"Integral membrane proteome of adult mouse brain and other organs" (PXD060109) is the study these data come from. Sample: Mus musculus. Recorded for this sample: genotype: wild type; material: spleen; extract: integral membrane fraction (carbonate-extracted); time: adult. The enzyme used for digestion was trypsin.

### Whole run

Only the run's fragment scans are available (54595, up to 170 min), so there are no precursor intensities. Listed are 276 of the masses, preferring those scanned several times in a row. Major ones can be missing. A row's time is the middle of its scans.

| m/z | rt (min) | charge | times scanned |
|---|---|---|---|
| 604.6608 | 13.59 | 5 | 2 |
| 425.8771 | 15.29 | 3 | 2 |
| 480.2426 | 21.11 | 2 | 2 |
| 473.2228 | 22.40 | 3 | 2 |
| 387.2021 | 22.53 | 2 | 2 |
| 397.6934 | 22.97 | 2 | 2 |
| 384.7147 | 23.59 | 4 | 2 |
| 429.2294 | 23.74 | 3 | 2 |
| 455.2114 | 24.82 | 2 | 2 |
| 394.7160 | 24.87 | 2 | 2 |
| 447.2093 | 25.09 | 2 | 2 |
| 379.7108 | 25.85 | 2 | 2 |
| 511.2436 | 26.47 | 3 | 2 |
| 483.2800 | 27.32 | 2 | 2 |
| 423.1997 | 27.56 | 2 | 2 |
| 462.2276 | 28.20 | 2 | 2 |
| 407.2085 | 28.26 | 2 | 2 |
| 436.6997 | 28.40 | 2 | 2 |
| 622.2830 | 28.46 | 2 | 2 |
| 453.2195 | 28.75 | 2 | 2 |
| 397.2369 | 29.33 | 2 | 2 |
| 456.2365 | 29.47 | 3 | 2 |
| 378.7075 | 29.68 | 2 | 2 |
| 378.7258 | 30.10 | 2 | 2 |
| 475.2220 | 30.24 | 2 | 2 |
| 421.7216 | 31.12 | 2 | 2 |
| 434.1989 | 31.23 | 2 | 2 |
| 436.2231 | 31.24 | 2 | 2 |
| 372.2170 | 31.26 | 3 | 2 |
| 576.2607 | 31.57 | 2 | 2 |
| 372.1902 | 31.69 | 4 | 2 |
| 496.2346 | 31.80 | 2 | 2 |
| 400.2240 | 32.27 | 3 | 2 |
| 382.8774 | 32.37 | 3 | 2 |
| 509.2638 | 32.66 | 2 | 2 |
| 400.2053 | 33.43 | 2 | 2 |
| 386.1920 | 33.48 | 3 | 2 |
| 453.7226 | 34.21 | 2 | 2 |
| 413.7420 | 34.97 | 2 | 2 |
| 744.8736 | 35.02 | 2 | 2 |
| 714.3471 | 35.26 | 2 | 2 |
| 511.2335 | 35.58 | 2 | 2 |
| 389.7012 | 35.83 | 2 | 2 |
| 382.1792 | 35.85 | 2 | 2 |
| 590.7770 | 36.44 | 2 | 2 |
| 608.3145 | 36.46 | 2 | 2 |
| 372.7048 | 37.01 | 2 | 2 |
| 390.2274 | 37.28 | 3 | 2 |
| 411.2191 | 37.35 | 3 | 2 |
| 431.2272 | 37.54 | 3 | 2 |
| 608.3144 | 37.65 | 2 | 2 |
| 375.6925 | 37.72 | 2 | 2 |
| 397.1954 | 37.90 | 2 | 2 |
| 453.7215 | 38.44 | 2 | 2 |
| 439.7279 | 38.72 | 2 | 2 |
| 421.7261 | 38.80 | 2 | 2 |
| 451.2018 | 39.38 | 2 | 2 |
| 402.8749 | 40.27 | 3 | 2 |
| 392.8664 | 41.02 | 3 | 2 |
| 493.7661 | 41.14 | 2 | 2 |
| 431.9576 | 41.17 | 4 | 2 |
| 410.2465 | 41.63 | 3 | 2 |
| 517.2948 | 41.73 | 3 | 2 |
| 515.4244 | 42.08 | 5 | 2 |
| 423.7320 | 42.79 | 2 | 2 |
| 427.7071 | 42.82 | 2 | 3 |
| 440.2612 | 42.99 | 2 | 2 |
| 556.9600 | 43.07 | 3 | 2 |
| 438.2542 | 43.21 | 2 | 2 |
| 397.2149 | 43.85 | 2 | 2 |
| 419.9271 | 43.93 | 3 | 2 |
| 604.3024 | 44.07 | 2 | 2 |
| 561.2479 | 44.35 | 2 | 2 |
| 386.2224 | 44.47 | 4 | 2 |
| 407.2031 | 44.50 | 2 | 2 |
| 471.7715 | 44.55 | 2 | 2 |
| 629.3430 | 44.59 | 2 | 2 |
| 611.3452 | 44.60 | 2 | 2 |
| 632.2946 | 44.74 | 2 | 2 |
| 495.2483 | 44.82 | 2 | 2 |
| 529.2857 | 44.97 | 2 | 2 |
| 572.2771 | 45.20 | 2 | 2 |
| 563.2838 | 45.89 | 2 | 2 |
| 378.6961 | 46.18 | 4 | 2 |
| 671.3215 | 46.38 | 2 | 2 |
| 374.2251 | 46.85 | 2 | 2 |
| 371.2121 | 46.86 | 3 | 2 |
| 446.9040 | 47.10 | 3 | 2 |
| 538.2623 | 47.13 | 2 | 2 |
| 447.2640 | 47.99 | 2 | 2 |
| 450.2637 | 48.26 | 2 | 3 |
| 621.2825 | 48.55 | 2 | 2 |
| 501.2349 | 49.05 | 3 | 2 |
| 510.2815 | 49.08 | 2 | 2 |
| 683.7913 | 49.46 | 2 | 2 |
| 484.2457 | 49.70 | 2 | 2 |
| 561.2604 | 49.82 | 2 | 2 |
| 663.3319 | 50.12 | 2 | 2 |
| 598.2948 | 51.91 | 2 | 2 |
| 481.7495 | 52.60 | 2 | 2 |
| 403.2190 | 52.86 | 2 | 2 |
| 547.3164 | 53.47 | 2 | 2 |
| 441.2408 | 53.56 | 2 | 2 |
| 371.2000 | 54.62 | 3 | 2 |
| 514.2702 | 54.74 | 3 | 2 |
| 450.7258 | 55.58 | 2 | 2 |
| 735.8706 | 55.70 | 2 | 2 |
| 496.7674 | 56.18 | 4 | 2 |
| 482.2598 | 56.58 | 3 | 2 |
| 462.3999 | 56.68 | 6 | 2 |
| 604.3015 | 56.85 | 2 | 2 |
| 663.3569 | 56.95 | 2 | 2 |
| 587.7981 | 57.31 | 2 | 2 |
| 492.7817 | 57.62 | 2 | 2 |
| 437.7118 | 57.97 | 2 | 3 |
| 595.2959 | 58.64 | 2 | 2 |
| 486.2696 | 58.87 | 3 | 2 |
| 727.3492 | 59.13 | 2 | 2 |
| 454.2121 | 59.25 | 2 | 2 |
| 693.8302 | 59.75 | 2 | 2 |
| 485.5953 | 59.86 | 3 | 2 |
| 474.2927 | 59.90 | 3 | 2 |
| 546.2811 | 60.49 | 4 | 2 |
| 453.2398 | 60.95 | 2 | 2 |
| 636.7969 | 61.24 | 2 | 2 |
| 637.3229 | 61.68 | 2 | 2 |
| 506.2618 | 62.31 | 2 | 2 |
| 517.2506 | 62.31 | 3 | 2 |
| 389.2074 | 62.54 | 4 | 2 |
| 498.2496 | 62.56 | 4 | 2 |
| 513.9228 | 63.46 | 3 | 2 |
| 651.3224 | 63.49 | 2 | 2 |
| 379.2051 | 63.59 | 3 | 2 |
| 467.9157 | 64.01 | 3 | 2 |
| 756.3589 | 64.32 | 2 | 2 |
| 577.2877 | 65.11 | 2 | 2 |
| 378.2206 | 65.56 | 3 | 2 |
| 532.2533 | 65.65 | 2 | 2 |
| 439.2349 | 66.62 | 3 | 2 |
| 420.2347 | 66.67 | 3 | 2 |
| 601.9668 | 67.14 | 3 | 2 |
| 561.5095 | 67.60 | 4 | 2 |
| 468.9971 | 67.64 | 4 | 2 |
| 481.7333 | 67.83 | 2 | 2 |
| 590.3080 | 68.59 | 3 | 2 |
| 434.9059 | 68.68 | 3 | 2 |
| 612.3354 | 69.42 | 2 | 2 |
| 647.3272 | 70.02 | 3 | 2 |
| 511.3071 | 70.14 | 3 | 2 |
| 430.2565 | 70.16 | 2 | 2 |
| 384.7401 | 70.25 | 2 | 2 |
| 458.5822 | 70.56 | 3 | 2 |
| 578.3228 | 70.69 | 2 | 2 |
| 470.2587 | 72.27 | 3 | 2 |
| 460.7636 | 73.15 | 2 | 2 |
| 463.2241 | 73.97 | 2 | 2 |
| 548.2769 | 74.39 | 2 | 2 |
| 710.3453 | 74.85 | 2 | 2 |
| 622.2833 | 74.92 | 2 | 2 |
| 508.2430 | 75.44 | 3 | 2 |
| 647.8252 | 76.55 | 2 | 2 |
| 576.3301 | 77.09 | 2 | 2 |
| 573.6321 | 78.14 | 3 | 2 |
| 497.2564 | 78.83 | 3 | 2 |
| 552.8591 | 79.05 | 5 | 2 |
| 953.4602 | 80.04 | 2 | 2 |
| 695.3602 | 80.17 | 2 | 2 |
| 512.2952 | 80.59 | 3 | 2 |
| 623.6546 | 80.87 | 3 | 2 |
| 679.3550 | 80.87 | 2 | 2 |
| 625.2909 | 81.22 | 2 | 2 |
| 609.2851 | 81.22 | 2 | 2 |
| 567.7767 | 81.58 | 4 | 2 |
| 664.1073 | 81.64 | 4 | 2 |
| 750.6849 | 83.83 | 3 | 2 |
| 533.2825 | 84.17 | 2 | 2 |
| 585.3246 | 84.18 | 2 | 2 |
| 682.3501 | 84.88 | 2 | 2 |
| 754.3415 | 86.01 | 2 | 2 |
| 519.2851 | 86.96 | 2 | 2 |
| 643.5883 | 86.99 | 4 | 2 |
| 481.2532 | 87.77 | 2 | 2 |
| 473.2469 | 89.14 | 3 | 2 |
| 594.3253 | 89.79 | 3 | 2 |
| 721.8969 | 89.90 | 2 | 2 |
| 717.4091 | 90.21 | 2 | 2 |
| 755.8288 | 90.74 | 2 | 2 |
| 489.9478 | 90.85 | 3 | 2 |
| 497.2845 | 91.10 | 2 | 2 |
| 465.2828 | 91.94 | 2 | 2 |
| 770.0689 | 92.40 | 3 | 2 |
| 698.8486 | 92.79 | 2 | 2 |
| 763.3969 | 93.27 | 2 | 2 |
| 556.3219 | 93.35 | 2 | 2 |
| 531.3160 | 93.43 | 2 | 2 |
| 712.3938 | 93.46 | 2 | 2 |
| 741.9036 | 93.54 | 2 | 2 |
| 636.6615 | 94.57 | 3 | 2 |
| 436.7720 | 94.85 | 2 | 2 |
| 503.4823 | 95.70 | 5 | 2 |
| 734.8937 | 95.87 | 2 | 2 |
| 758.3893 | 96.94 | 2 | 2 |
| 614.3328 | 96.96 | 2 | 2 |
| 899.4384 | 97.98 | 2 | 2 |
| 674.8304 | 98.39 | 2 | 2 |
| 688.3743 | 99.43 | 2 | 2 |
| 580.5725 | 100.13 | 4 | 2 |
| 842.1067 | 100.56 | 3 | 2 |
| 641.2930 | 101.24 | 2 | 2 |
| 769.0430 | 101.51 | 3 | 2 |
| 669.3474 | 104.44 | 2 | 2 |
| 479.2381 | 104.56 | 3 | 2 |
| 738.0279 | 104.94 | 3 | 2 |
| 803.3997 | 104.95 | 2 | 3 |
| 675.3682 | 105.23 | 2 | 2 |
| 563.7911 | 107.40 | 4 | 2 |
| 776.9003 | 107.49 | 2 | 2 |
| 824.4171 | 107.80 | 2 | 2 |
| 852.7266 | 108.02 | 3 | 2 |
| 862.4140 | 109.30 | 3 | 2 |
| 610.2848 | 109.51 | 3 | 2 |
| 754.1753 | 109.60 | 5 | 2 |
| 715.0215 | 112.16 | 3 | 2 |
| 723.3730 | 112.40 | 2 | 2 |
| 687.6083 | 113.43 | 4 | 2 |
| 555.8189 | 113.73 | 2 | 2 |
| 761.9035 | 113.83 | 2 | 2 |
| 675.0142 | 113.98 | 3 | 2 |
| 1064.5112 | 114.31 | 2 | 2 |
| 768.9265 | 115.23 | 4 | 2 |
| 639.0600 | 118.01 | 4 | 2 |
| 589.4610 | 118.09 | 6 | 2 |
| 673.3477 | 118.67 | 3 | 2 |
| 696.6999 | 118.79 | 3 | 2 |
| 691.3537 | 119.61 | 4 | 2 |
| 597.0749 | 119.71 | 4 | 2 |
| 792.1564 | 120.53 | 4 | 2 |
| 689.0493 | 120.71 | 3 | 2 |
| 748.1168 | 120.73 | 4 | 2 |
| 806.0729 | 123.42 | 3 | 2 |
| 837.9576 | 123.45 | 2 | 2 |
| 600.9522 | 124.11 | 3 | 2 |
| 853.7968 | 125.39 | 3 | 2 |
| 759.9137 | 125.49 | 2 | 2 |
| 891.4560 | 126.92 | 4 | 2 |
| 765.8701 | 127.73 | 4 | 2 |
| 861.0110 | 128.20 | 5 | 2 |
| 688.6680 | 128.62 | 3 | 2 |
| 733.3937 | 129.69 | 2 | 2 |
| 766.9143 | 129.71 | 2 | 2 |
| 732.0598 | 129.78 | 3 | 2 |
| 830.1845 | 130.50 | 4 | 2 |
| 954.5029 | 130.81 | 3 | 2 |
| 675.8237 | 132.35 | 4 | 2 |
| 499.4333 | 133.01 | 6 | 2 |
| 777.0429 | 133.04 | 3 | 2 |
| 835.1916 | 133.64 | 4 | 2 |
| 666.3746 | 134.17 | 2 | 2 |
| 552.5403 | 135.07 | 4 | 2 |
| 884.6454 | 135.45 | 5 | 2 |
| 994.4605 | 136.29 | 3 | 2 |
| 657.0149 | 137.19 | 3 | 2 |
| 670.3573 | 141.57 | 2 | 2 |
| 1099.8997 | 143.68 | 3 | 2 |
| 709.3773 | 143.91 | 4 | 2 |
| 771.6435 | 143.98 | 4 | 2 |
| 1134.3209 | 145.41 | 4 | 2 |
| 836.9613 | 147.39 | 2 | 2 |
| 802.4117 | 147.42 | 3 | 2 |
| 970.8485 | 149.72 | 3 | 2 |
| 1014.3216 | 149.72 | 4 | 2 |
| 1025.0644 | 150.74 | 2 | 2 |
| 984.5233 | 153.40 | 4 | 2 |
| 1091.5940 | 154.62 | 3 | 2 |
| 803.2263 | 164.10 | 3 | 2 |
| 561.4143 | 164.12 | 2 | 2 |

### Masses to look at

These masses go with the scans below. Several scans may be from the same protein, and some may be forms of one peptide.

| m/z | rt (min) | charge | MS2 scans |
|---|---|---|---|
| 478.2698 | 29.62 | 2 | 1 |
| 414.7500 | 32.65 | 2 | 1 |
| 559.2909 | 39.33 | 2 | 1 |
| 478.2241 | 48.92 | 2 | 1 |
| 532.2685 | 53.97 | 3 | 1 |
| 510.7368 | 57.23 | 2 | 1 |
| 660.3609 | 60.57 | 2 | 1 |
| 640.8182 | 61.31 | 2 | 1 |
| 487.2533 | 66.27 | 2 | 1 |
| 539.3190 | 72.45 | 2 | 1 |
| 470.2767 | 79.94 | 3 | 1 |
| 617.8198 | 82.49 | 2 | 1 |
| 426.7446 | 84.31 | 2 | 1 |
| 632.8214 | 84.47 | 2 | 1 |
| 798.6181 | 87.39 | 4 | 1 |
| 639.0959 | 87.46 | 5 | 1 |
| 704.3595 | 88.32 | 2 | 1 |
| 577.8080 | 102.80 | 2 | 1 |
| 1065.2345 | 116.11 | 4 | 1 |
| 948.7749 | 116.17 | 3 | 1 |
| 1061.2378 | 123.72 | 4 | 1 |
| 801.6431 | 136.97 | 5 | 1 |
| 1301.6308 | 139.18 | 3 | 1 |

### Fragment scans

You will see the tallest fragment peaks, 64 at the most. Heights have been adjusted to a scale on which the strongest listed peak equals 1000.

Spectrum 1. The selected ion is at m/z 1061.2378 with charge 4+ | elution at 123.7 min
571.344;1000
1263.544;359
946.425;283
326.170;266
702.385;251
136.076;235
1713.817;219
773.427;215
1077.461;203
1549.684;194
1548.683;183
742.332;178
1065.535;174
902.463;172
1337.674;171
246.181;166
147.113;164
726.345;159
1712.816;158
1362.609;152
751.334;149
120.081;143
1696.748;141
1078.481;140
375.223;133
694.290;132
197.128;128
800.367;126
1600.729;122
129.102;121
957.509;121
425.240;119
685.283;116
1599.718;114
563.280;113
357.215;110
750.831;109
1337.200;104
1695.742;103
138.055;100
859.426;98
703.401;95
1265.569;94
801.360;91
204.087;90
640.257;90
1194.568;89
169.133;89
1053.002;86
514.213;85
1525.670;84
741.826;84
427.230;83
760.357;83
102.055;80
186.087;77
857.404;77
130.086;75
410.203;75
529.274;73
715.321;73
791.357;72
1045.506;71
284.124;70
Peptide candidates:
#1 AAGTEC[Carbamidomethyl]LQASHC[Carbamidomethyl]TLVLPEGTEGSFSIDSEEYEAMPVEVK (good, 90%)
From: Acylglycerol kinase, mitochondrial (Agk, Q9ESW4)
Identified fragments: immonium E = 102.055, immonium F = 120.081, y1-H2O = 129.102, y1-NH3 = 130.086, immonium Y = 136.076, y1 = 147.113, int(PV-CO) = 169.133, int(PV) = 197.128, y2 = 246.181, int(PEG) = 284.124, int(PVE) = 326.170, y3-H2O = 357.215, y3 = 375.223, int(PVEV) = 425.240, int(PEGTE) = 514.213, y5 = 571.344, b13-H2O++ = 685.283, b13++ = 694.290, y6 = 702.385, b14-H2O++ = 741.826, b14++ = 750.831, b14++ isotope = 751.334, y7 = 773.427, b15-H2O++ = 791.357, b15++ = 800.367, y8 = 902.463, y9 = 1065.535, y10 = 1194.568, y23++ = 1265.569, y13 = 1525.670, b15 = 1599.718, b15 isotope = 1600.729, b16 = 1712.816, b16 isotope = 1713.817

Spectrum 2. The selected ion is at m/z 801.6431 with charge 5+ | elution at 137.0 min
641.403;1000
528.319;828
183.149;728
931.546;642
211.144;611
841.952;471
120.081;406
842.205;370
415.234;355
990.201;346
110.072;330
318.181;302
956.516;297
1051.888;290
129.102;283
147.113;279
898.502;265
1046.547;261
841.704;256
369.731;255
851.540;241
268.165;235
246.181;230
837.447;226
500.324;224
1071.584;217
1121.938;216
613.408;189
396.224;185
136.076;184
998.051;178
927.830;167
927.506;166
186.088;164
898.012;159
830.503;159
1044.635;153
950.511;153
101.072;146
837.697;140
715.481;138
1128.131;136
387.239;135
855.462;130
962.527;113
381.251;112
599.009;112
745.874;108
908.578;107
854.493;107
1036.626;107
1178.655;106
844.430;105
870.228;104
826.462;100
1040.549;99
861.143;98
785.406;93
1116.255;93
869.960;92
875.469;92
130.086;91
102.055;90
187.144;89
Peptide candidates:
#1 IPIGFIPLGQTSSLSHTLFAESGNKVQHITDATLAIVK (firm, 99%)
From: Acylglycerol kinase, mitochondrial (Agk, Q9ESW4)
Identified fragments: immonium Q = 101.072, immonium E = 102.055, immonium H = 110.072, immonium F = 120.081, y1-H2O = 129.102, y1-NH3 = 130.086, y1 = 147.113, a2 = 183.149, int(GQ) = 186.088, b2 = 211.144, y2 = 246.181, int(PIG) = 268.165, int(IGF) = 318.181, b4 = 381.251, int(PLGQ) = 396.224, int(PIGF) = 415.234, a5 = 500.324, b5 = 528.319, y17+++ = 599.009, a6 = 613.408, b6 = 641.403, y7 = 715.481, y8 = 830.503, b8 = 851.540, y16++ = 854.493, y17++ = 898.012, y25+++ = 898.502, y26+++ = 927.506, y9 = 931.546, y27+++ = 956.516, y18++ = 962.527, y28+++ = 990.201, y19++ = 998.051, b10 = 1036.626, y10 = 1044.635, y30+++ = 1051.888, y20++ = 1071.584, y32+++ = 1121.938, y21++ = 1128.131, y22++ = 1178.655

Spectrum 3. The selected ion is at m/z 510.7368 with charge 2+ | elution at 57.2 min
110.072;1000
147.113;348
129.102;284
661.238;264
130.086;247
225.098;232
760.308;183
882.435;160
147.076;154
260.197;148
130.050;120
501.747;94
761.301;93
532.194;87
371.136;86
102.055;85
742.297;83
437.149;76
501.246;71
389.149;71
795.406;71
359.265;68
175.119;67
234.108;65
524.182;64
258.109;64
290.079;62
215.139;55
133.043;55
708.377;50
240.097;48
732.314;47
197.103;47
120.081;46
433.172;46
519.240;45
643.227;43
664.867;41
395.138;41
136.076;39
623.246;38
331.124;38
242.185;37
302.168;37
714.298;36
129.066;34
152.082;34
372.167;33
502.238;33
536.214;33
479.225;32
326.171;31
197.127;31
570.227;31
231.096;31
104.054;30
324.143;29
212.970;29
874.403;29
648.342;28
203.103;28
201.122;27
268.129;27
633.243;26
Peptide candidates:
#1 EQMLPSTSQ (good, 90%)
From: Acylglycerol kinase, mitochondrial (Agk, Q9ESW4)
Identified fragments: a1 = 102.055, immonium M = 104.054, y1-H2O = 129.066, y1-NH3 = 130.050, y1 = 147.076, y2 = 234.108, b2-H2O = 240.097, b2 = 258.109, b3-H2O = 371.136, b3 = 389.149, b4 = 502.238, y5 = 519.240, b8 = 874.403

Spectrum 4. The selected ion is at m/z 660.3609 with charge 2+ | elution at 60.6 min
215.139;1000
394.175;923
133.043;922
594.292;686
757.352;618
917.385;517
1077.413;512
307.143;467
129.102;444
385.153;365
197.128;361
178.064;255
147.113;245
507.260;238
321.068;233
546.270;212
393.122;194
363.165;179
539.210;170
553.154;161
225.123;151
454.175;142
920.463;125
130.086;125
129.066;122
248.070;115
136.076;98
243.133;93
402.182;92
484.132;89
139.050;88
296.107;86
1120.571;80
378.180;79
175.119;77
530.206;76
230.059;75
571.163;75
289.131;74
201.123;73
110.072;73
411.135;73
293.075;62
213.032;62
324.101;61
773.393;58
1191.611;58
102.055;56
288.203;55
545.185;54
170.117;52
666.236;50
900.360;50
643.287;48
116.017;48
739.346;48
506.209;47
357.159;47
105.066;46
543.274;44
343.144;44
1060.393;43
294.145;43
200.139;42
Peptide candidates:
#1 KATVFLNPAAC[Carbamidomethyl]K (good, 90%)
From: Acylglycerol kinase, mitochondrial (Agk, Q9ESW4)
Identified fragments: y1-H2O = 129.102, y1-NH3 = 130.086, immonium C(cam) = 133.043, y1 = 147.113, b2 = 200.139, y2-H2O = 289.131, y2 = 307.143, y3 = 378.180, y5 = 546.270, y6-NH3 = 643.287, y7 = 773.393, y8 = 920.463, y10 = 1120.571, y11 = 1191.611
Looks chimeric with: EIC[Carbamidomethyl]C[Carbamidomethyl]YSISC[Carbamidomethyl]K, 2+, precursor 660.28. Ions: b2 = 243.133, y3 = 394.175, y4 = 507.260, y5 = 594.292, y6 = 757.352, y7 = 917.385, y8 = 1077.413

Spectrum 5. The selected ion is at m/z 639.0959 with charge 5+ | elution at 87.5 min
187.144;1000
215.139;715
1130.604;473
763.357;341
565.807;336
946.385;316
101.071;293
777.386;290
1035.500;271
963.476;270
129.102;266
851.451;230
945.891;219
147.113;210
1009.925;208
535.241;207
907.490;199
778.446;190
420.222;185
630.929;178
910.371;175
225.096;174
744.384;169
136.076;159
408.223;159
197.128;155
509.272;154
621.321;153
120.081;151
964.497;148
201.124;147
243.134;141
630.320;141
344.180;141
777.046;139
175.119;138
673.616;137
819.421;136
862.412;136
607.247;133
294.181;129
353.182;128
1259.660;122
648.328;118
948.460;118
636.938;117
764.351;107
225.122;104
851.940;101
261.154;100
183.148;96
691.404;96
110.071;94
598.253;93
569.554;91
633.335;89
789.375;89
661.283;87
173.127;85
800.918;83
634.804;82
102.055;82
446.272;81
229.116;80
Peptide candidates:
#1 GDEHHYQC[Carbamidomethyl]QVEHEGLAQPLTVDLDSSAR (good, 90%)
From: IgG receptor FcRn large subunit p51 (Fcgrt, Q61559)
Identified fragments: immonium Q = 101.071, immonium E = 102.055, immonium H = 110.071, immonium Y = 136.076, y1 = 175.119, y4 = 420.222, y5 = 535.241, b14+++ = 569.554, b15+++ = 607.247, y6-H2O = 630.320, b16+++ = 630.929, y6 = 648.328, b17+++ = 673.616, y7 = 763.357, y8 = 862.412, b15++ = 910.371, b16++ = 945.891, b16++ isotope = 946.385, y9 = 963.476, b17++ = 1009.925

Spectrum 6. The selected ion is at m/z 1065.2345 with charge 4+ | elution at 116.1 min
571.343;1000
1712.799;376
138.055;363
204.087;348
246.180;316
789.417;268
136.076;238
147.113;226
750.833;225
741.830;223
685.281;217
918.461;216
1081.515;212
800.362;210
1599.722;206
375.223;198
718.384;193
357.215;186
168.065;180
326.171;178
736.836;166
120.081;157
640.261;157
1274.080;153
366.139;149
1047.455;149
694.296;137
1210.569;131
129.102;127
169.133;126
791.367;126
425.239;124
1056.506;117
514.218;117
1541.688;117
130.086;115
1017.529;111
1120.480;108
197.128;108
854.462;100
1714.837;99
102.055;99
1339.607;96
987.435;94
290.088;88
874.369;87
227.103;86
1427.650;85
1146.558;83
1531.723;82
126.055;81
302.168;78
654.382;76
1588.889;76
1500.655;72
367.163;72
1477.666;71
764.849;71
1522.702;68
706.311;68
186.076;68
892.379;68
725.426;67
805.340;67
Relative to scan 1, this peptide measures about 15.99 Da heavier. Recurring here: scan 1's b14++, b15, b15++, b16, y1, y2, y3 and y5. Moved by the same mass: scan 1's y6 to 718.384, y7 to 789.417, y8 to 918.461, y9 to 1081.515, y10 to 1210.569.
Peptide candidates:
#1 AAGTEC[Carbamidomethyl]LQASHC[Carbamidomethyl]TLVLPEGTEGSFSIDSEEYEAM[Oxidation]PVEVK (good, 90%)
From: Acylglycerol kinase, mitochondrial (Agk, Q9ESW4)
Identified fragments: immonium E = 102.055, immonium F = 120.081, y1-H2O = 129.102, y1-NH3 = 130.086, immonium Y = 136.076, y1 = 147.113, int(PV-CO) = 169.133, int(PV) = 197.128, int(PE) = 227.103, y2 = 246.180, int(PVE) = 326.171, y3-H2O = 357.215, y3 = 375.223, int(PVEV) = 425.239, int(PEGTE) = 514.218, y5 = 571.343, y6-CH4SO = 654.382, b13-H2O++ = 685.281, b13++ = 694.296, y6 = 718.384, b14-H2O++ = 741.830, b14++ = 750.833, y7 = 789.417, b15-H2O++ = 791.367, b15++ = 800.362, y8-CH4SO = 854.462, y8 = 918.461, y9-CH4SO = 1017.529, y9 = 1081.515, y10 = 1210.569, y11 = 1339.607, y26-NH3++ = 1427.650, y13-CH4SO = 1477.666, b14 = 1500.655, b15 = 1599.722, b16 = 1712.799

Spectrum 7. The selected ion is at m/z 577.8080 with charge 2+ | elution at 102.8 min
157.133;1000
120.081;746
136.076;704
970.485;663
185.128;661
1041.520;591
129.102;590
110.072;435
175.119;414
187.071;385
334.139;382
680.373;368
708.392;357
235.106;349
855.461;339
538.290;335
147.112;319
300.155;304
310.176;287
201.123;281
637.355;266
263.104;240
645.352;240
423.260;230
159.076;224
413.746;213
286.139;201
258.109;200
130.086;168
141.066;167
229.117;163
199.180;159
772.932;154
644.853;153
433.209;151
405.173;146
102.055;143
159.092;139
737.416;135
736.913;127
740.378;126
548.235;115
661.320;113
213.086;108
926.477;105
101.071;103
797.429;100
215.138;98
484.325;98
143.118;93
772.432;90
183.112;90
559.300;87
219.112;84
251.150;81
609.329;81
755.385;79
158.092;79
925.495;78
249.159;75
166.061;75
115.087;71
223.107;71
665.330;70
Peptide candidates:
#1 IADFAVDLYK (firm, 99%)
From: Serpin I2 (Serpini2, Q9JK88)
Identified fragments: immonium F = 120.081, y1-H2O = 129.102, y1-NH3 = 130.086, immonium Y = 136.076, y1 = 147.112, a2 = 157.133, int(AD-CO) = 159.076, b2 = 185.128, int(AD) = 187.071, int(DL-CO) = 201.123, int(FA) = 219.112, int(DL) = 229.117, int(DF-CO) = 235.106, int(DF) = 263.104, int(AVD) = 286.139, b3 = 300.155, y2 = 310.176, int(ADF) = 334.139, y3 = 423.260, int(DFAV) = 433.209, y4 = 538.290, y5 = 637.355, y6 = 708.392, y7 = 855.461, y8 = 970.485, y9 = 1041.520

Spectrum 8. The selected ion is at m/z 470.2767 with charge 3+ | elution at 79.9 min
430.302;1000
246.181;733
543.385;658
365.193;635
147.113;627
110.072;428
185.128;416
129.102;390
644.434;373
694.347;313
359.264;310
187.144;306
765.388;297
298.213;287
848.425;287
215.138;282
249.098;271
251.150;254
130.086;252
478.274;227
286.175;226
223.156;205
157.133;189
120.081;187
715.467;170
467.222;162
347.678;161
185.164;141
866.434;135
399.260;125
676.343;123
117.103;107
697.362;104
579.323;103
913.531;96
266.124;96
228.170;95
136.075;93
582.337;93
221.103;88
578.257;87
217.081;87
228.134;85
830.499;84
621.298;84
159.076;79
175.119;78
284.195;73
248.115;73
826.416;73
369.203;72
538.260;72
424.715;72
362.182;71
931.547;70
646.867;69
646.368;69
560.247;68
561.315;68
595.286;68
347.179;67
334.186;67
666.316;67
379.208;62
Compared with scan 2, this peptide measures about 2595.37 Da lighter. The peaks in common include scan 2's y1, y2, y7, y8 and y9.
Peptide candidates:
#1 VQHITDATLAIVK (firm, 99%)
From: Acylglycerol kinase, mitochondrial (Agk, Q9ESW4)
Identified fragments: immonium H = 110.072, y1-H2O = 129.102, y1-NH3 = 130.086, y1 = 147.113, int(LA-CO) = 157.133, int(LA) = 185.128, int(IT-CO) = 187.144, int(IT) = 215.138, int(TD) = 217.081, int(HI-CO) = 223.156, b2 = 228.134, y2-H2O = 228.170, y2 = 246.181, int(HI) = 251.150, int(QH) = 266.124, int(AIV) = 284.195, int(ATL) = 286.175, int(LAI) = 298.213, b3-H2O = 347.179, b6++ = 347.678, y3 = 359.264, b3 = 365.193, int(QHI) = 379.208, int(TLAI) = 399.260, b8-H2O++ = 424.715, y4 = 430.302, int(HITD) = 467.222, b4 = 478.274, y5 = 543.385, b5-H2O = 561.315, b5 = 579.323, y11-H2O++ = 582.337, y6 = 644.434, y12-H2O++ = 646.368, y12-NH3++ = 646.867, b6-H2O = 676.343, b6 = 694.347, y7 = 715.467, b7 = 765.388, y8 = 830.499, b8-H2O = 848.425, b8 = 866.434, y9-H2O = 913.531, y9 = 931.547

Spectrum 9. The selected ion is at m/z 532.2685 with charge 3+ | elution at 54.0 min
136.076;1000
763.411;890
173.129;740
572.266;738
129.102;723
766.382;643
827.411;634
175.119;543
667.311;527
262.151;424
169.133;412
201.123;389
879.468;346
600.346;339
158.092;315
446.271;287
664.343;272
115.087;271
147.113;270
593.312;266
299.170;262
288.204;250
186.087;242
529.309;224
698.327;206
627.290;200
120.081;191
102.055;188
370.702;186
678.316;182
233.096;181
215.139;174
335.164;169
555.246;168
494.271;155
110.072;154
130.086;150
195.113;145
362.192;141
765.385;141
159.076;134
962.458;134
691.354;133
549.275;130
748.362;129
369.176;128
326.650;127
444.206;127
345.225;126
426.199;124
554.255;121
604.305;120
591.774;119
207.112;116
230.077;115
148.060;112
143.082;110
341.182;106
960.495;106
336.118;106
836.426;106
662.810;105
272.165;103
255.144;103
Peptide candidates:
#1 GEKEQPVYAM[Oxidation]TGLR (firm, 99%)
From: Acylglycerol kinase, mitochondrial (Agk, Q9ESW4)
Identified fragments: immonium E = 102.055, immonium Y = 136.076, y1-NH3 = 158.092, a2 = 159.076, y1 = 175.119, y2 = 288.204, b6-NH3++ = 326.650, b6++ = 335.164, y3 = 345.225, b4-H2O = 426.199, b4 = 444.206, y4 = 446.271, y5-CH4SO = 529.309, b5-H2O = 554.255, b5-NH3 = 555.246, b5 = 572.266, y5 = 593.312, y6-CH4SO = 600.346, y6 = 664.343, y7-CH4SO = 763.411, y7 = 827.411

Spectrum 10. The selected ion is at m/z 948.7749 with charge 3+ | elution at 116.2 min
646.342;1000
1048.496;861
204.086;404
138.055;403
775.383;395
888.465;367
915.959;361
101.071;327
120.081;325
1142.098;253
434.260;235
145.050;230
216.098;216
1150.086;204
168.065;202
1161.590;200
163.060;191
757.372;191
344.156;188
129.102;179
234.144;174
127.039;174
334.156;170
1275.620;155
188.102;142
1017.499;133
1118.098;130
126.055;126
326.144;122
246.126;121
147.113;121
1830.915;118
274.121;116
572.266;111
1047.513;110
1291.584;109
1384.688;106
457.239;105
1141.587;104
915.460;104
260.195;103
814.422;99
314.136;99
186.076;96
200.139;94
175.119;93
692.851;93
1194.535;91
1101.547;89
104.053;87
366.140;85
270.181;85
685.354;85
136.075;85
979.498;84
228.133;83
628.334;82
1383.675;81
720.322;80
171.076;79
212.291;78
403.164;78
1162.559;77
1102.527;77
Peptide candidates:
#1 NTQLDLM[Oxidation]SKEDFMNIC[Carbamidomethyl]IEPDTVSK (firm, 98%)
From: Acylglycerol kinase, mitochondrial (Agk, Q9ESW4)
Identified fragments: immonium Q = 101.071, immonium M = 104.053, immonium F = 120.081, y1-H2O = 129.102, y1 = 147.113, a2 = 188.102, int(NI-CO) = 200.139, b2 = 216.098, int(NI) = 228.133, y2 = 234.144, int(IC[Carbamidomethyl]-CO) = 246.126, int(IC[Carbamidomethyl]) = 274.121, int(PDT) = 314.136, b3-H2O = 326.144, b3 = 344.156, int(C[Carbamidomethyl]IE) = 403.164, y4 = 434.260, b4 = 457.239, b5 = 572.266, y6-H2O = 628.334, y6 = 646.342, b6 = 685.354, y7-H2O = 757.372, y7 = 775.383, y8 = 888.465, b9 = 1047.513, y9 = 1048.496, y10 = 1161.590, y20++ = 1194.535, y11 = 1275.620, b11 = 1291.584

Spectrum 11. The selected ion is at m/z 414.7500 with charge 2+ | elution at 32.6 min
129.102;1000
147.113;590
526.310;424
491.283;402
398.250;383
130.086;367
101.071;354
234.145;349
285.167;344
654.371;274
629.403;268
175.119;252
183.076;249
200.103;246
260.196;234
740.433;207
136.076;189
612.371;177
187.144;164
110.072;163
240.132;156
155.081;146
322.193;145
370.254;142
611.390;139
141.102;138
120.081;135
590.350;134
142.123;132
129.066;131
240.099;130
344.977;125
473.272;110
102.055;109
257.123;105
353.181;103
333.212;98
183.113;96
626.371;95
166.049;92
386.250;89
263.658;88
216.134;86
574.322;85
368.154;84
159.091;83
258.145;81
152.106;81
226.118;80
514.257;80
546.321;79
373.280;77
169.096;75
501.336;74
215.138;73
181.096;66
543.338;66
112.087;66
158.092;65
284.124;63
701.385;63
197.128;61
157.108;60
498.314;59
Peptide candidates:
#1 AQQQILK (firm, 99%)
From: Serpin I2 (Serpini2, Q9JK88)
Identified fragments: immonium Q = 101.071, y1-H2O = 129.102, y1-NH3 = 130.086, y1 = 147.113, b2-NH3 = 183.076, b2 = 200.103, y2 = 260.196, y3 = 373.280, y4 = 501.336, y5-NH3 = 612.371, y5 = 629.403, y6-NH3 = 740.433
Looks chimeric with: RQLQQVGTVSK, 3+, precursor 415.24. Ions: y2 = 234.145, b2 = 285.167, y3 = 333.212, b3 = 398.250, y5 = 491.283, b4 = 526.310, y6 = 590.350, b5 = 654.371

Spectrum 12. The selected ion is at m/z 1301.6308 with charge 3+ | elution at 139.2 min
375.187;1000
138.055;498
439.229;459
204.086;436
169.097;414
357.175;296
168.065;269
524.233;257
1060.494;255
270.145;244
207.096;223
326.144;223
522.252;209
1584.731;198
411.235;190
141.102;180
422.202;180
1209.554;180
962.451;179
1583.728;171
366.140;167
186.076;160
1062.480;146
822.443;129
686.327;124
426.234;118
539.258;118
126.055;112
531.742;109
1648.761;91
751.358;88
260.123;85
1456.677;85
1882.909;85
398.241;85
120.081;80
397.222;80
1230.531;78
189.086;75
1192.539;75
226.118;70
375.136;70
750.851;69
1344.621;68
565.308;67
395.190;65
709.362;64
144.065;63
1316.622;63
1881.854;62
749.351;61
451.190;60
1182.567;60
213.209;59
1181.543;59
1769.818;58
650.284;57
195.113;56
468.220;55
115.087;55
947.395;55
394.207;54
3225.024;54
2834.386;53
Peptide candidates:
#1 SGLPAPWLSLSGDDSGDLLPGGNLPPEAEPQGANAFPATS (tentative, 60%)
From: IgG receptor FcRn large subunit p51 (Fcgrt, Q61559), if the peptide is right
Identified fragments: immonium F = 120.081, y2-H2O = 189.086, y2 = 207.096, y3-H2O = 260.123, int(PAT) = 270.145, int(PGGN) = 326.144, y4-H2O = 357.175, y4 = 375.187, int(PPEA) = 395.190, int(PWL) = 397.222, b5 = 426.234, int(PGGNL) = 439.229, int(PQGAN) = 468.220, y5 = 522.252, int(PPEAE) = 524.233, int(PQGANA) = 539.258, int(PAPWL) = 565.308, b7 = 709.362, b8 = 822.443, y11 = 1060.494, y16 = 1583.728, y16 isotope = 1584.731

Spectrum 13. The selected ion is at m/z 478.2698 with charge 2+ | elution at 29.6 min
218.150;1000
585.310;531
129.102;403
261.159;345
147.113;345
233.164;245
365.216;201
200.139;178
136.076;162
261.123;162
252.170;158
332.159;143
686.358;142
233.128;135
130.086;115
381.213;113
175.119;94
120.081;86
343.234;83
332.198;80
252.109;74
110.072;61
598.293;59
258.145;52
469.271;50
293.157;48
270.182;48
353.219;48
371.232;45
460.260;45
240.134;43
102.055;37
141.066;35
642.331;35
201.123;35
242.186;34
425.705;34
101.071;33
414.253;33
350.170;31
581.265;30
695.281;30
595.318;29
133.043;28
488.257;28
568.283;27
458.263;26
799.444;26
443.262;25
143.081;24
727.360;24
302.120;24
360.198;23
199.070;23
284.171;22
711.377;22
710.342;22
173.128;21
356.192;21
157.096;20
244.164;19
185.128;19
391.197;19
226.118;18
Peptide candidates:
#1 K[Formyl]LTPQGQR (tentative, 40%)
#2 [Formyl]-KLTPQGQR (speculative, 30%)
Same sequence; the site is what is uncertain.
From: Small ribosomal subunit protein eS19 (Rps19, Q9CZX8), if the peptide is right
Identified fragments (top candidate): immonium Q = 101.071, a1 = 129.102, y1 = 175.119, a2 = 242.186, b2-H2O = 252.170, b2 = 270.182, y5++ = 293.157, a3 = 343.234, b3-H2O = 353.219, y3 = 360.198, b3 = 371.232, p-H2O++ = 469.271, y4 = 488.257, y5-NH3 = 568.283, y5 = 585.310, y6 = 686.358, y7 = 799.444

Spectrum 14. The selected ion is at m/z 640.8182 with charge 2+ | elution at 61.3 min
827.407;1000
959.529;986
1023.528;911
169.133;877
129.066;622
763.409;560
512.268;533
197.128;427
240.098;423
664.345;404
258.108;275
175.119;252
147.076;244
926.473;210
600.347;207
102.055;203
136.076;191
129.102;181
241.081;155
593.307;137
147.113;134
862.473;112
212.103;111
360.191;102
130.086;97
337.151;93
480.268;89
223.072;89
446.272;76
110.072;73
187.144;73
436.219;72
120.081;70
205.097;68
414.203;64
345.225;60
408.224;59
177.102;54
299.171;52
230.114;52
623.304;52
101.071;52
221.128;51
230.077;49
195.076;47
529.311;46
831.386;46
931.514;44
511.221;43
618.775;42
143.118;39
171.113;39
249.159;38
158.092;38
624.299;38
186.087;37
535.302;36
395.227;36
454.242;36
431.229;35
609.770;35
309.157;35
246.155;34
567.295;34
Compared with scan 9, this peptide measures about 314.16 Da lighter. Shared peaks include scan 9's y1, y3, y4, y5, y6 and y7. Moved by the same mass: that scan's b5 to 258.108 (b2 here).
Peptide candidates:
#1 EQPVYAM[Oxidation]TGLR (firm, 99%)
From: Acylglycerol kinase, mitochondrial (Agk, Q9ESW4)
Identified fragments: immonium Q = 101.071, a1 = 102.055, immonium Y = 136.076, int(GL-CO) = 143.118, y1-NH3 = 158.092, int(PV-CO) = 169.133, int(GL) = 171.113, y1 = 175.119, int(PV) = 197.128, a2 = 230.114, b2-H2O = 240.098, b2-NH3 = 241.081, b2 = 258.108, b3-H2O = 337.151, y3 = 345.225, int(PVY) = 360.191, y7++ = 414.203, int(PVYA) = 431.229, b4-H2O = 436.219, y4 = 446.272, y9-CH4SO++ = 480.268, y9++ = 512.268, y5-CH4SO = 529.311, y10-H2O++ = 567.295, y5 = 593.307, y6-CH4SO = 600.347, y6 = 664.345, y7-CH4SO = 763.409, y7 = 827.407, y8-CH4SO = 862.473, y8 = 926.473, y9-CH4SO = 959.529, y9 = 1023.528

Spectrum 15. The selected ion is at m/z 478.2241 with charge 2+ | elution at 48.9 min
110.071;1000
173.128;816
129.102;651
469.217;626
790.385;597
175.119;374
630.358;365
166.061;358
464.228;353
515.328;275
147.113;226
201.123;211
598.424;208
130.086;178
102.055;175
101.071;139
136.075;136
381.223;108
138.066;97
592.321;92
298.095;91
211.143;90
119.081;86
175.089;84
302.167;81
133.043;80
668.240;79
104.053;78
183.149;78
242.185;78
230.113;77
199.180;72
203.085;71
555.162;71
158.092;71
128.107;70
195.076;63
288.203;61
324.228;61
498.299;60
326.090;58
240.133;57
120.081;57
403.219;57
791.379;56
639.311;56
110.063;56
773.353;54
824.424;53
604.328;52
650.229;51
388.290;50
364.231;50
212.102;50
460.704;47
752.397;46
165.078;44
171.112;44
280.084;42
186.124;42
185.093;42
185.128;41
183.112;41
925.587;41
Peptide candidates:
#1 [Formyl]-HC[Carbamidomethyl]DNLLR (good, 90%)
From: Acylglycerol kinase, mitochondrial (Agk, Q9ESW4)
Identified fragments: immonium H = 110.071, immonium C(cam) = 133.043, a1 = 138.066, y1-NH3 = 158.092, b1 = 166.061, y1 = 175.119, y2 = 288.203, a2 = 298.095, b2 = 326.090, p-H2O++ = 469.217, y4-NH3 = 498.299, y4 = 515.328, b4 = 555.162, y5 = 630.358, b5-H2O = 650.229, b5 = 668.240, y6-NH3 = 773.353, y6 = 790.385

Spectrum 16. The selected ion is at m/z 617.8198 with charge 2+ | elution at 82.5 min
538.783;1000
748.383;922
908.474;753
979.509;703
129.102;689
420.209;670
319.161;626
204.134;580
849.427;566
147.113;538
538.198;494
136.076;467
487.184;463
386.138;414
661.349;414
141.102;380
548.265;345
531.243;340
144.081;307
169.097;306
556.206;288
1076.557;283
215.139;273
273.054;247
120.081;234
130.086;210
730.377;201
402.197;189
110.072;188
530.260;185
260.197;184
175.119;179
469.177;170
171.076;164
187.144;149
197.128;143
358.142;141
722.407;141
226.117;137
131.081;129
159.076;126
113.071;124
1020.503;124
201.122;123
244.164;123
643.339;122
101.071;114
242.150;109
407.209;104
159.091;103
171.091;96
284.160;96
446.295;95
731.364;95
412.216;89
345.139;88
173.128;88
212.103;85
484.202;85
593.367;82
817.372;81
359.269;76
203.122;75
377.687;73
Peptide candidates:
#1 GTPAGEEFSVLK (firm, 99%)
From: Serpin I2 (Serpini2, Q9JK88)
Identified fragments: immonium F = 120.081, y1-H2O = 129.102, y1-NH3 = 130.086, a2 = 131.081, y1 = 147.113, b2 = 159.076, int(PAG) = 226.117, y2 = 260.197, y3 = 359.269, y4 = 446.295, int(PAGEE) = 484.202, y10++ = 538.783, y5 = 593.367, y6 = 722.407, y8 = 908.474, y9 = 979.509, y10 = 1076.557

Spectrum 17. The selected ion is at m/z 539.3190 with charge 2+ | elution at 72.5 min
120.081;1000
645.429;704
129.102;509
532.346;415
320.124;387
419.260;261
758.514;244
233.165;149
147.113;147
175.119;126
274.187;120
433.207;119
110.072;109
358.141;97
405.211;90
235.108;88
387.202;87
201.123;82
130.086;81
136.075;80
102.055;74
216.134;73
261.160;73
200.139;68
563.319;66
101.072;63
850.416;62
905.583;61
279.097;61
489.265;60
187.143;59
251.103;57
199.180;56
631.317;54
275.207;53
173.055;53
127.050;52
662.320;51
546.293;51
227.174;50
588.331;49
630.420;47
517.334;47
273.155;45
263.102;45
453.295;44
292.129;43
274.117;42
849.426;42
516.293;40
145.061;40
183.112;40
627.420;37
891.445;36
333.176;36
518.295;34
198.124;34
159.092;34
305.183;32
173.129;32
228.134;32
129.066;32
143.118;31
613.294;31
Peptide candidates:
#1 GDFIIIGSKK (firm, 99%)
From: Acylglycerol kinase, mitochondrial (Agk, Q9ESW4)
Identified fragments: immonium F = 120.081, y1-H2O = 129.102, y1-NH3 = 130.086, a2 = 145.061, y1 = 147.113, b2 = 173.055, int(SK-H2O) = 198.124, int(II-CO) = 199.180, int(SK) = 216.134, int(II) = 227.174, int(FI-CO) = 233.165, int(DF-CO) = 235.108, int(FI) = 261.160, int(DF) = 263.102, int(GSK) = 273.155, y2 = 275.207, a3 = 292.129, b3 = 320.124, a4 = 405.211, y4 = 419.260, b4 = 433.207, y8++ = 453.295, a5 = 518.295, y5 = 532.346, b5 = 546.293, y6-H2O = 627.420, y6 = 645.429, y7 = 758.514, y8 = 905.583

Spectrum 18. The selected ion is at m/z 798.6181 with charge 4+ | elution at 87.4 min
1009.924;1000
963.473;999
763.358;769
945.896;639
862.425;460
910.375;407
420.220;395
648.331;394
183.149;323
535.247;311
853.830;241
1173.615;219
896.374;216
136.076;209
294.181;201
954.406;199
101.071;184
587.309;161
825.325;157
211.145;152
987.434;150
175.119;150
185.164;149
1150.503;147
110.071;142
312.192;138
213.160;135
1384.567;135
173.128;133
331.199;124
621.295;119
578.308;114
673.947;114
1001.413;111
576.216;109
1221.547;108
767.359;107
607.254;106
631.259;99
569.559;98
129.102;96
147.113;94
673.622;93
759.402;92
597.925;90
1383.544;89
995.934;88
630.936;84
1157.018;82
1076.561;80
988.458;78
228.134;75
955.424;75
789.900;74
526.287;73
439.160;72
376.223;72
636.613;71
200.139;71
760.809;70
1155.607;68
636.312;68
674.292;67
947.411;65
Same neutral mass as scan 5, at another charge and at about the same time. Recurring here: scan 5's b17+++, y1, y4, y5, y6, y7, y8 and y9.
Peptide candidates:
#1 GDEHHYQC[Carbamidomethyl]QVEHEGLAQPLTVDLDSSAR (firm, 99%)
From: IgG receptor FcRn large subunit p51 (Fcgrt, Q61559)
Identified fragments: immonium Q = 101.071, immonium H = 110.071, immonium Y = 136.076, y1 = 175.119, int(PL-CO) = 183.149, int(QV-CO) = 200.139, int(PL) = 211.145, int(QV) = 228.134, int(PLT-H2O) = 294.181, int(PLT) = 312.192, y4 = 420.220, b4 = 439.160, int(PLTVD) = 526.287, y5 = 535.247, b14+++ = 569.559, b5 = 576.216, y11-H2O++ = 578.308, y11++ = 587.309, b15+++ = 607.254, b16+++ = 630.936, y6 = 648.331, b17+++ = 673.622, b12++ = 760.809, y7 = 763.358, b13++ = 825.325, b14++ = 853.830, y8 = 862.425, b15++ = 910.375, b16++ = 945.896, y9 = 963.473, b17-NH3++ = 1001.413, b17++ = 1009.924, y10 = 1076.561, y11-H2O = 1155.607, y11 = 1173.615, b11 = 1383.544
Looks chimeric with: VLYAYGYYTGDPSK, 2+, precursor 798.88. Ions: y1 = 147.113, b2 = 213.160, y3 = 331.199, b3 = 376.223, y7 = 767.359, y10 = 1150.503, y11 = 1221.547

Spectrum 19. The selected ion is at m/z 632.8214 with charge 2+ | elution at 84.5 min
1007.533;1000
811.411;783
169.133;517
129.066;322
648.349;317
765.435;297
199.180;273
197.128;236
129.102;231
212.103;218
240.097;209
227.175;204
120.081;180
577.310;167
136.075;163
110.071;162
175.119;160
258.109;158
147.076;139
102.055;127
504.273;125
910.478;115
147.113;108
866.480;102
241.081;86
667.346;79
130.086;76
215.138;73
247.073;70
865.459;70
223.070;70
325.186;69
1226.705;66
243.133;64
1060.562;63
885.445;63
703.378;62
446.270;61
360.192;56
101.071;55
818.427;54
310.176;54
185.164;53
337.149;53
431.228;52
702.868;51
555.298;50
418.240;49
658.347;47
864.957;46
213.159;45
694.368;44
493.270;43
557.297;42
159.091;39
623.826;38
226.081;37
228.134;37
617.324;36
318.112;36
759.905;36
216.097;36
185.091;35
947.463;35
Against scan 14, this peptide measures about 15.99 Da lighter. Recurring here: scan 14's b2, y1 and y4. Shifted by that mass: that scan's y5 to 577.310, y6 to 648.349, y7 to 811.411, y8 to 910.478, y9 to 1007.533.
Peptide candidates:
#1 EQPVYAMTGLR (firm, 99%)
From: Acylglycerol kinase, mitochondrial (Agk, Q9ESW4)
Identified fragments: immonium Q = 101.071, a1 = 102.055, immonium Y = 136.075, int(PV-CO) = 169.133, y1 = 175.119, int(PV) = 197.128, b2-H2O = 240.097, b2-NH3 = 241.081, b2 = 258.109, int(QPV) = 325.186, b3-H2O = 337.149, int(PVY) = 360.192, int(PVYA) = 431.228, y4 = 446.270, y9++ = 504.273, y5 = 577.310, y6 = 648.349, y7 = 811.411, y8 = 910.478, y9 = 1007.533
Looks chimeric with: LLLENGASPNLATTAGHTPLHTAAR, 4+, precursor 632.34. Ions: b2 = 227.175, y4 = 418.240, y5 = 555.298, y7 = 765.435, y8 = 866.480, y10 = 1060.562

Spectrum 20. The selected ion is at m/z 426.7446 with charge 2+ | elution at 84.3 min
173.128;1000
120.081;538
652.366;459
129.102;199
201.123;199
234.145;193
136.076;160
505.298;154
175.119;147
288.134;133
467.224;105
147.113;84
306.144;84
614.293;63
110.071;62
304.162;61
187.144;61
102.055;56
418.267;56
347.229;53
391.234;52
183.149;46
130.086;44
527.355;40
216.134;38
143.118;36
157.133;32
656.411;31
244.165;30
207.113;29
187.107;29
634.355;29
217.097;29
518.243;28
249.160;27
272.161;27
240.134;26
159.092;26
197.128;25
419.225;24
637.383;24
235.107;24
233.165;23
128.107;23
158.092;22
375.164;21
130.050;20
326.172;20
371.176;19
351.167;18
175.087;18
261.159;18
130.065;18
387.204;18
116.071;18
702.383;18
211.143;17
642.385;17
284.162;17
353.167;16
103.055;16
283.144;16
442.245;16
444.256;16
Peptide candidates:
#1 SLFSAISK (firm, 99%)
From: Serpin I2 (Serpini2, Q9JK88)
Identified fragments: immonium F = 120.081, y1-H2O = 129.102, y1-NH3 = 130.086, y1 = 147.113, a2 = 173.128, b2 = 201.123, int(FS-CO) = 207.113, y2-H2O = 216.134, int(FS-H2O) = 217.097, int(LF-CO) = 233.165, y2 = 234.145, int(FS) = 235.107, int(LF) = 261.159, int(SAI) = 272.161, int(FSA-H2O) = 288.134, int(FSA) = 306.144, y3 = 347.229, y4 = 418.267, y5 = 505.298, y6-H2O = 634.355, y6 = 652.366

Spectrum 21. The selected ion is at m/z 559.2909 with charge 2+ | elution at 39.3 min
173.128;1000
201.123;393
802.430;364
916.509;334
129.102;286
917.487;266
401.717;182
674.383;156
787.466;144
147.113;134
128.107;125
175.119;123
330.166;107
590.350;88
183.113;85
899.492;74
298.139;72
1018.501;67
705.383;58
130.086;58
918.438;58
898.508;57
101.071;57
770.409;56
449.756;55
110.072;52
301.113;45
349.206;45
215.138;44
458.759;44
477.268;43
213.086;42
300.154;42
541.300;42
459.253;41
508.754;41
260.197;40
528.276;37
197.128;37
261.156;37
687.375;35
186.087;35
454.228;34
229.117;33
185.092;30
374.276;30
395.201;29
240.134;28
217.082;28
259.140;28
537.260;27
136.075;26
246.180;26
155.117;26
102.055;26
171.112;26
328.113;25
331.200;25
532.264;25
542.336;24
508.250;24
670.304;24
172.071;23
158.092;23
Peptide candidates:
#1 VTDPDIQTTK (firm, 99%)
From: Serpin I2 (Serpini2, Q9JK88)
Identified fragments: immonium Q = 101.071, y1-H2O = 129.102, y1-NH3 = 130.086, y1 = 147.113, a2 = 173.128, b2-H2O = 183.113, int(DP-CO) = 185.092, b2 = 201.123, int(DP) = 213.086, int(TD) = 217.082, int(DI) = 229.117, b3-H2O = 298.139, int(DPD) = 328.113, y3-H2O = 331.200, y3 = 349.206, y7++ = 401.717, int(PDIQ) = 454.228, y4-H2O = 459.253, y4 = 477.268, y5 = 590.350, y6-H2O = 687.375, y6 = 705.383, y7 = 802.430, y9 = 1018.501
Looks chimeric with: TVEINGEKVK, 2+, precursor 558.82. Ions: y2 = 246.180, b3 = 330.166, y3 = 374.276, y6 = 674.383, y7 = 787.466, y8 = 916.509

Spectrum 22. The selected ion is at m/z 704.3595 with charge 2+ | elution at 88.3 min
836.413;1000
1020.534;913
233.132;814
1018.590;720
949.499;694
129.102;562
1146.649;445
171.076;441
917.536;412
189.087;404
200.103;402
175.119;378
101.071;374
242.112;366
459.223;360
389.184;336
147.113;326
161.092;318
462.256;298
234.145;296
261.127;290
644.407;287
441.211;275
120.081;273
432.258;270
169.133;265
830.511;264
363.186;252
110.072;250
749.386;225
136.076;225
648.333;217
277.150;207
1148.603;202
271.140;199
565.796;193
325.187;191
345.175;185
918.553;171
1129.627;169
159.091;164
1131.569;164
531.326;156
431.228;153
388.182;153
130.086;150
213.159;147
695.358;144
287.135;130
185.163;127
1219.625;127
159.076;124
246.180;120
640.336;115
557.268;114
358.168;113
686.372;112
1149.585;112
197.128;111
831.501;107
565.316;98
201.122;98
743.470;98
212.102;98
Peptide candidates:
#1 TSAQAISTWVESK (firm, 99%)
From: Serpin I2 (Serpini2, Q9JK88)
Identified fragments: immonium Q = 101.071, y1-H2O = 129.102, y1-NH3 = 130.086, y1 = 147.113, int(SA) = 159.076, immonium W = 159.091, a2 = 161.092, b2-H2O = 171.076, b2 = 189.087, int(AQ) = 200.103, int(IS) = 201.122, y2 = 234.145, b3-H2O = 242.112, int(AQA) = 271.140, int(SAQ) = 287.135, y3-H2O = 345.175, y3 = 363.186, b4 = 388.182, a5 = 431.228, b5-H2O = 441.211, b5 = 459.223, y4 = 462.256, y10-H2O++ = 565.796, y5 = 648.333, p-H2O++ = 695.358, y6 = 749.386, y7 = 836.413, y8 = 949.499, y9 = 1020.534, y10-NH3 = 1131.569, y10 = 1148.603, y11 = 1219.625

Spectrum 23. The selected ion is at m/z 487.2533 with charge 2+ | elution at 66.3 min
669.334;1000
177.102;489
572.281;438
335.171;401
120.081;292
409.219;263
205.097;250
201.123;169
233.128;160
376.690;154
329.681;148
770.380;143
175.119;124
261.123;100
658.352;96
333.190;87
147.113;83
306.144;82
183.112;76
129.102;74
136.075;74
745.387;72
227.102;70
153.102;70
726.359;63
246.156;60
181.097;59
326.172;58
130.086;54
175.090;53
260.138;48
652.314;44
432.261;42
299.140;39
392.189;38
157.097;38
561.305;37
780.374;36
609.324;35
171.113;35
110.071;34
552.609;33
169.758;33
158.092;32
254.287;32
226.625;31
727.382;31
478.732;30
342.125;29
Peptide candidates:
#1 EVSPEVWK (good, 90%)
From: Acylglycerol kinase, mitochondrial (Agk, Q9ESW4)
Identified fragments: y1-H2O = 129.102, y1-NH3 = 130.086, y1 = 147.113, a2 = 201.123, y5++ = 329.681, y2 = 333.190, y3 = 432.261, y4 = 561.305, y5 = 658.352, y6-H2O = 727.382, y6 = 745.387

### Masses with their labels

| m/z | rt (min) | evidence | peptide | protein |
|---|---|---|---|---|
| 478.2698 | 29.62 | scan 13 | K[Formyl]LTPQGQR (only a guess) | Rps19, if the peptide is right |
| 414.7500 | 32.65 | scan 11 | AQQQILK | Serpini2 |
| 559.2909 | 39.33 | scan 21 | VTDPDIQTTK | Serpini2 |
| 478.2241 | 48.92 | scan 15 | [Formyl]-HC[Carbamidomethyl]DNLLR | Agk |
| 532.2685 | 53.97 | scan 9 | GEKEQPVYAM[Oxidation]TGLR | Agk |
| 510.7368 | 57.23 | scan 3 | EQMLPSTSQ | Agk |
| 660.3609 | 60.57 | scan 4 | KATVFLNPAAC[Carbamidomethyl]K | Agk |
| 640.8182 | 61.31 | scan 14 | EQPVYAM[Oxidation]TGLR | Agk |
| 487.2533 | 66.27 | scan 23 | EVSPEVWK | Agk |
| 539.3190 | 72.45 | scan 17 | GDFIIIGSKK | Agk |
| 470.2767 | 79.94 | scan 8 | VQHITDATLAIVK | Agk |
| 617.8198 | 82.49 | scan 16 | GTPAGEEFSVLK | Serpini2 |
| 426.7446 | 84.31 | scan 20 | SLFSAISK | Serpini2 |
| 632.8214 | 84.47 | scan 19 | EQPVYAMTGLR | Agk |
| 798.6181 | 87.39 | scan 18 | GDEHHYQC[Carbamidomethyl]QVEHEGLAQPLTVDLDSSAR | Fcgrt |
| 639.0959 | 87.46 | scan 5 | GDEHHYQC[Carbamidomethyl]QVEHEGLAQPLTVDLDSSAR | Fcgrt |
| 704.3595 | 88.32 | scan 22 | TSAQAISTWVESK | Serpini2 |
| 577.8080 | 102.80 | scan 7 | IADFAVDLYK | Serpini2 |
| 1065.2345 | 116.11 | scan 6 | AAGTEC[Carbamidomethyl]LQASHC[Carbamidomethyl]TLVLPEGTEGSFSIDSEEYEAM[Oxidation]PVEVK | Agk |
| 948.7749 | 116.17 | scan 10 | NTQLDLM[Oxidation]SKEDFMNIC[Carbamidomethyl]IEPDTVSK | Agk |
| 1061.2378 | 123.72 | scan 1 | AAGTEC[Carbamidomethyl]LQASHC[Carbamidomethyl]TLVLPEGTEGSFSIDSEEYEAMPVEVK | Agk |
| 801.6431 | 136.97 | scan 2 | IPIGFIPLGQTSSLSHTLFAESGNKVQHITDATLAIVK | Agk |
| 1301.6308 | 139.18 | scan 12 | SGLPAPWLSLSGDDSGDLLPGGNLPPEAEPQGANAFPATS (uncertain) | Fcgrt, if the peptide is right |

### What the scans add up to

- Scans 1, 2, 3, 4, 6, 8, 9, 10, 14, 15, 17, 19 and 23: 11 peptides of Acylglycerol kinase, mitochondrial (Agk, Q9ESW4). These scans cover residues 33-39, 62-73, 147-184, 197-210, 296-303, 318-351, 359-397 and 413-421 of its 421 residues.
- Scans 7, 11, 16, 20, 21 and 22: 6 peptides of Serpin I2 (Serpini2, Q9JK88). These scans cover residues 26-35, 67-73, 79-98, 145-157 and 389-398 of its 405 residues.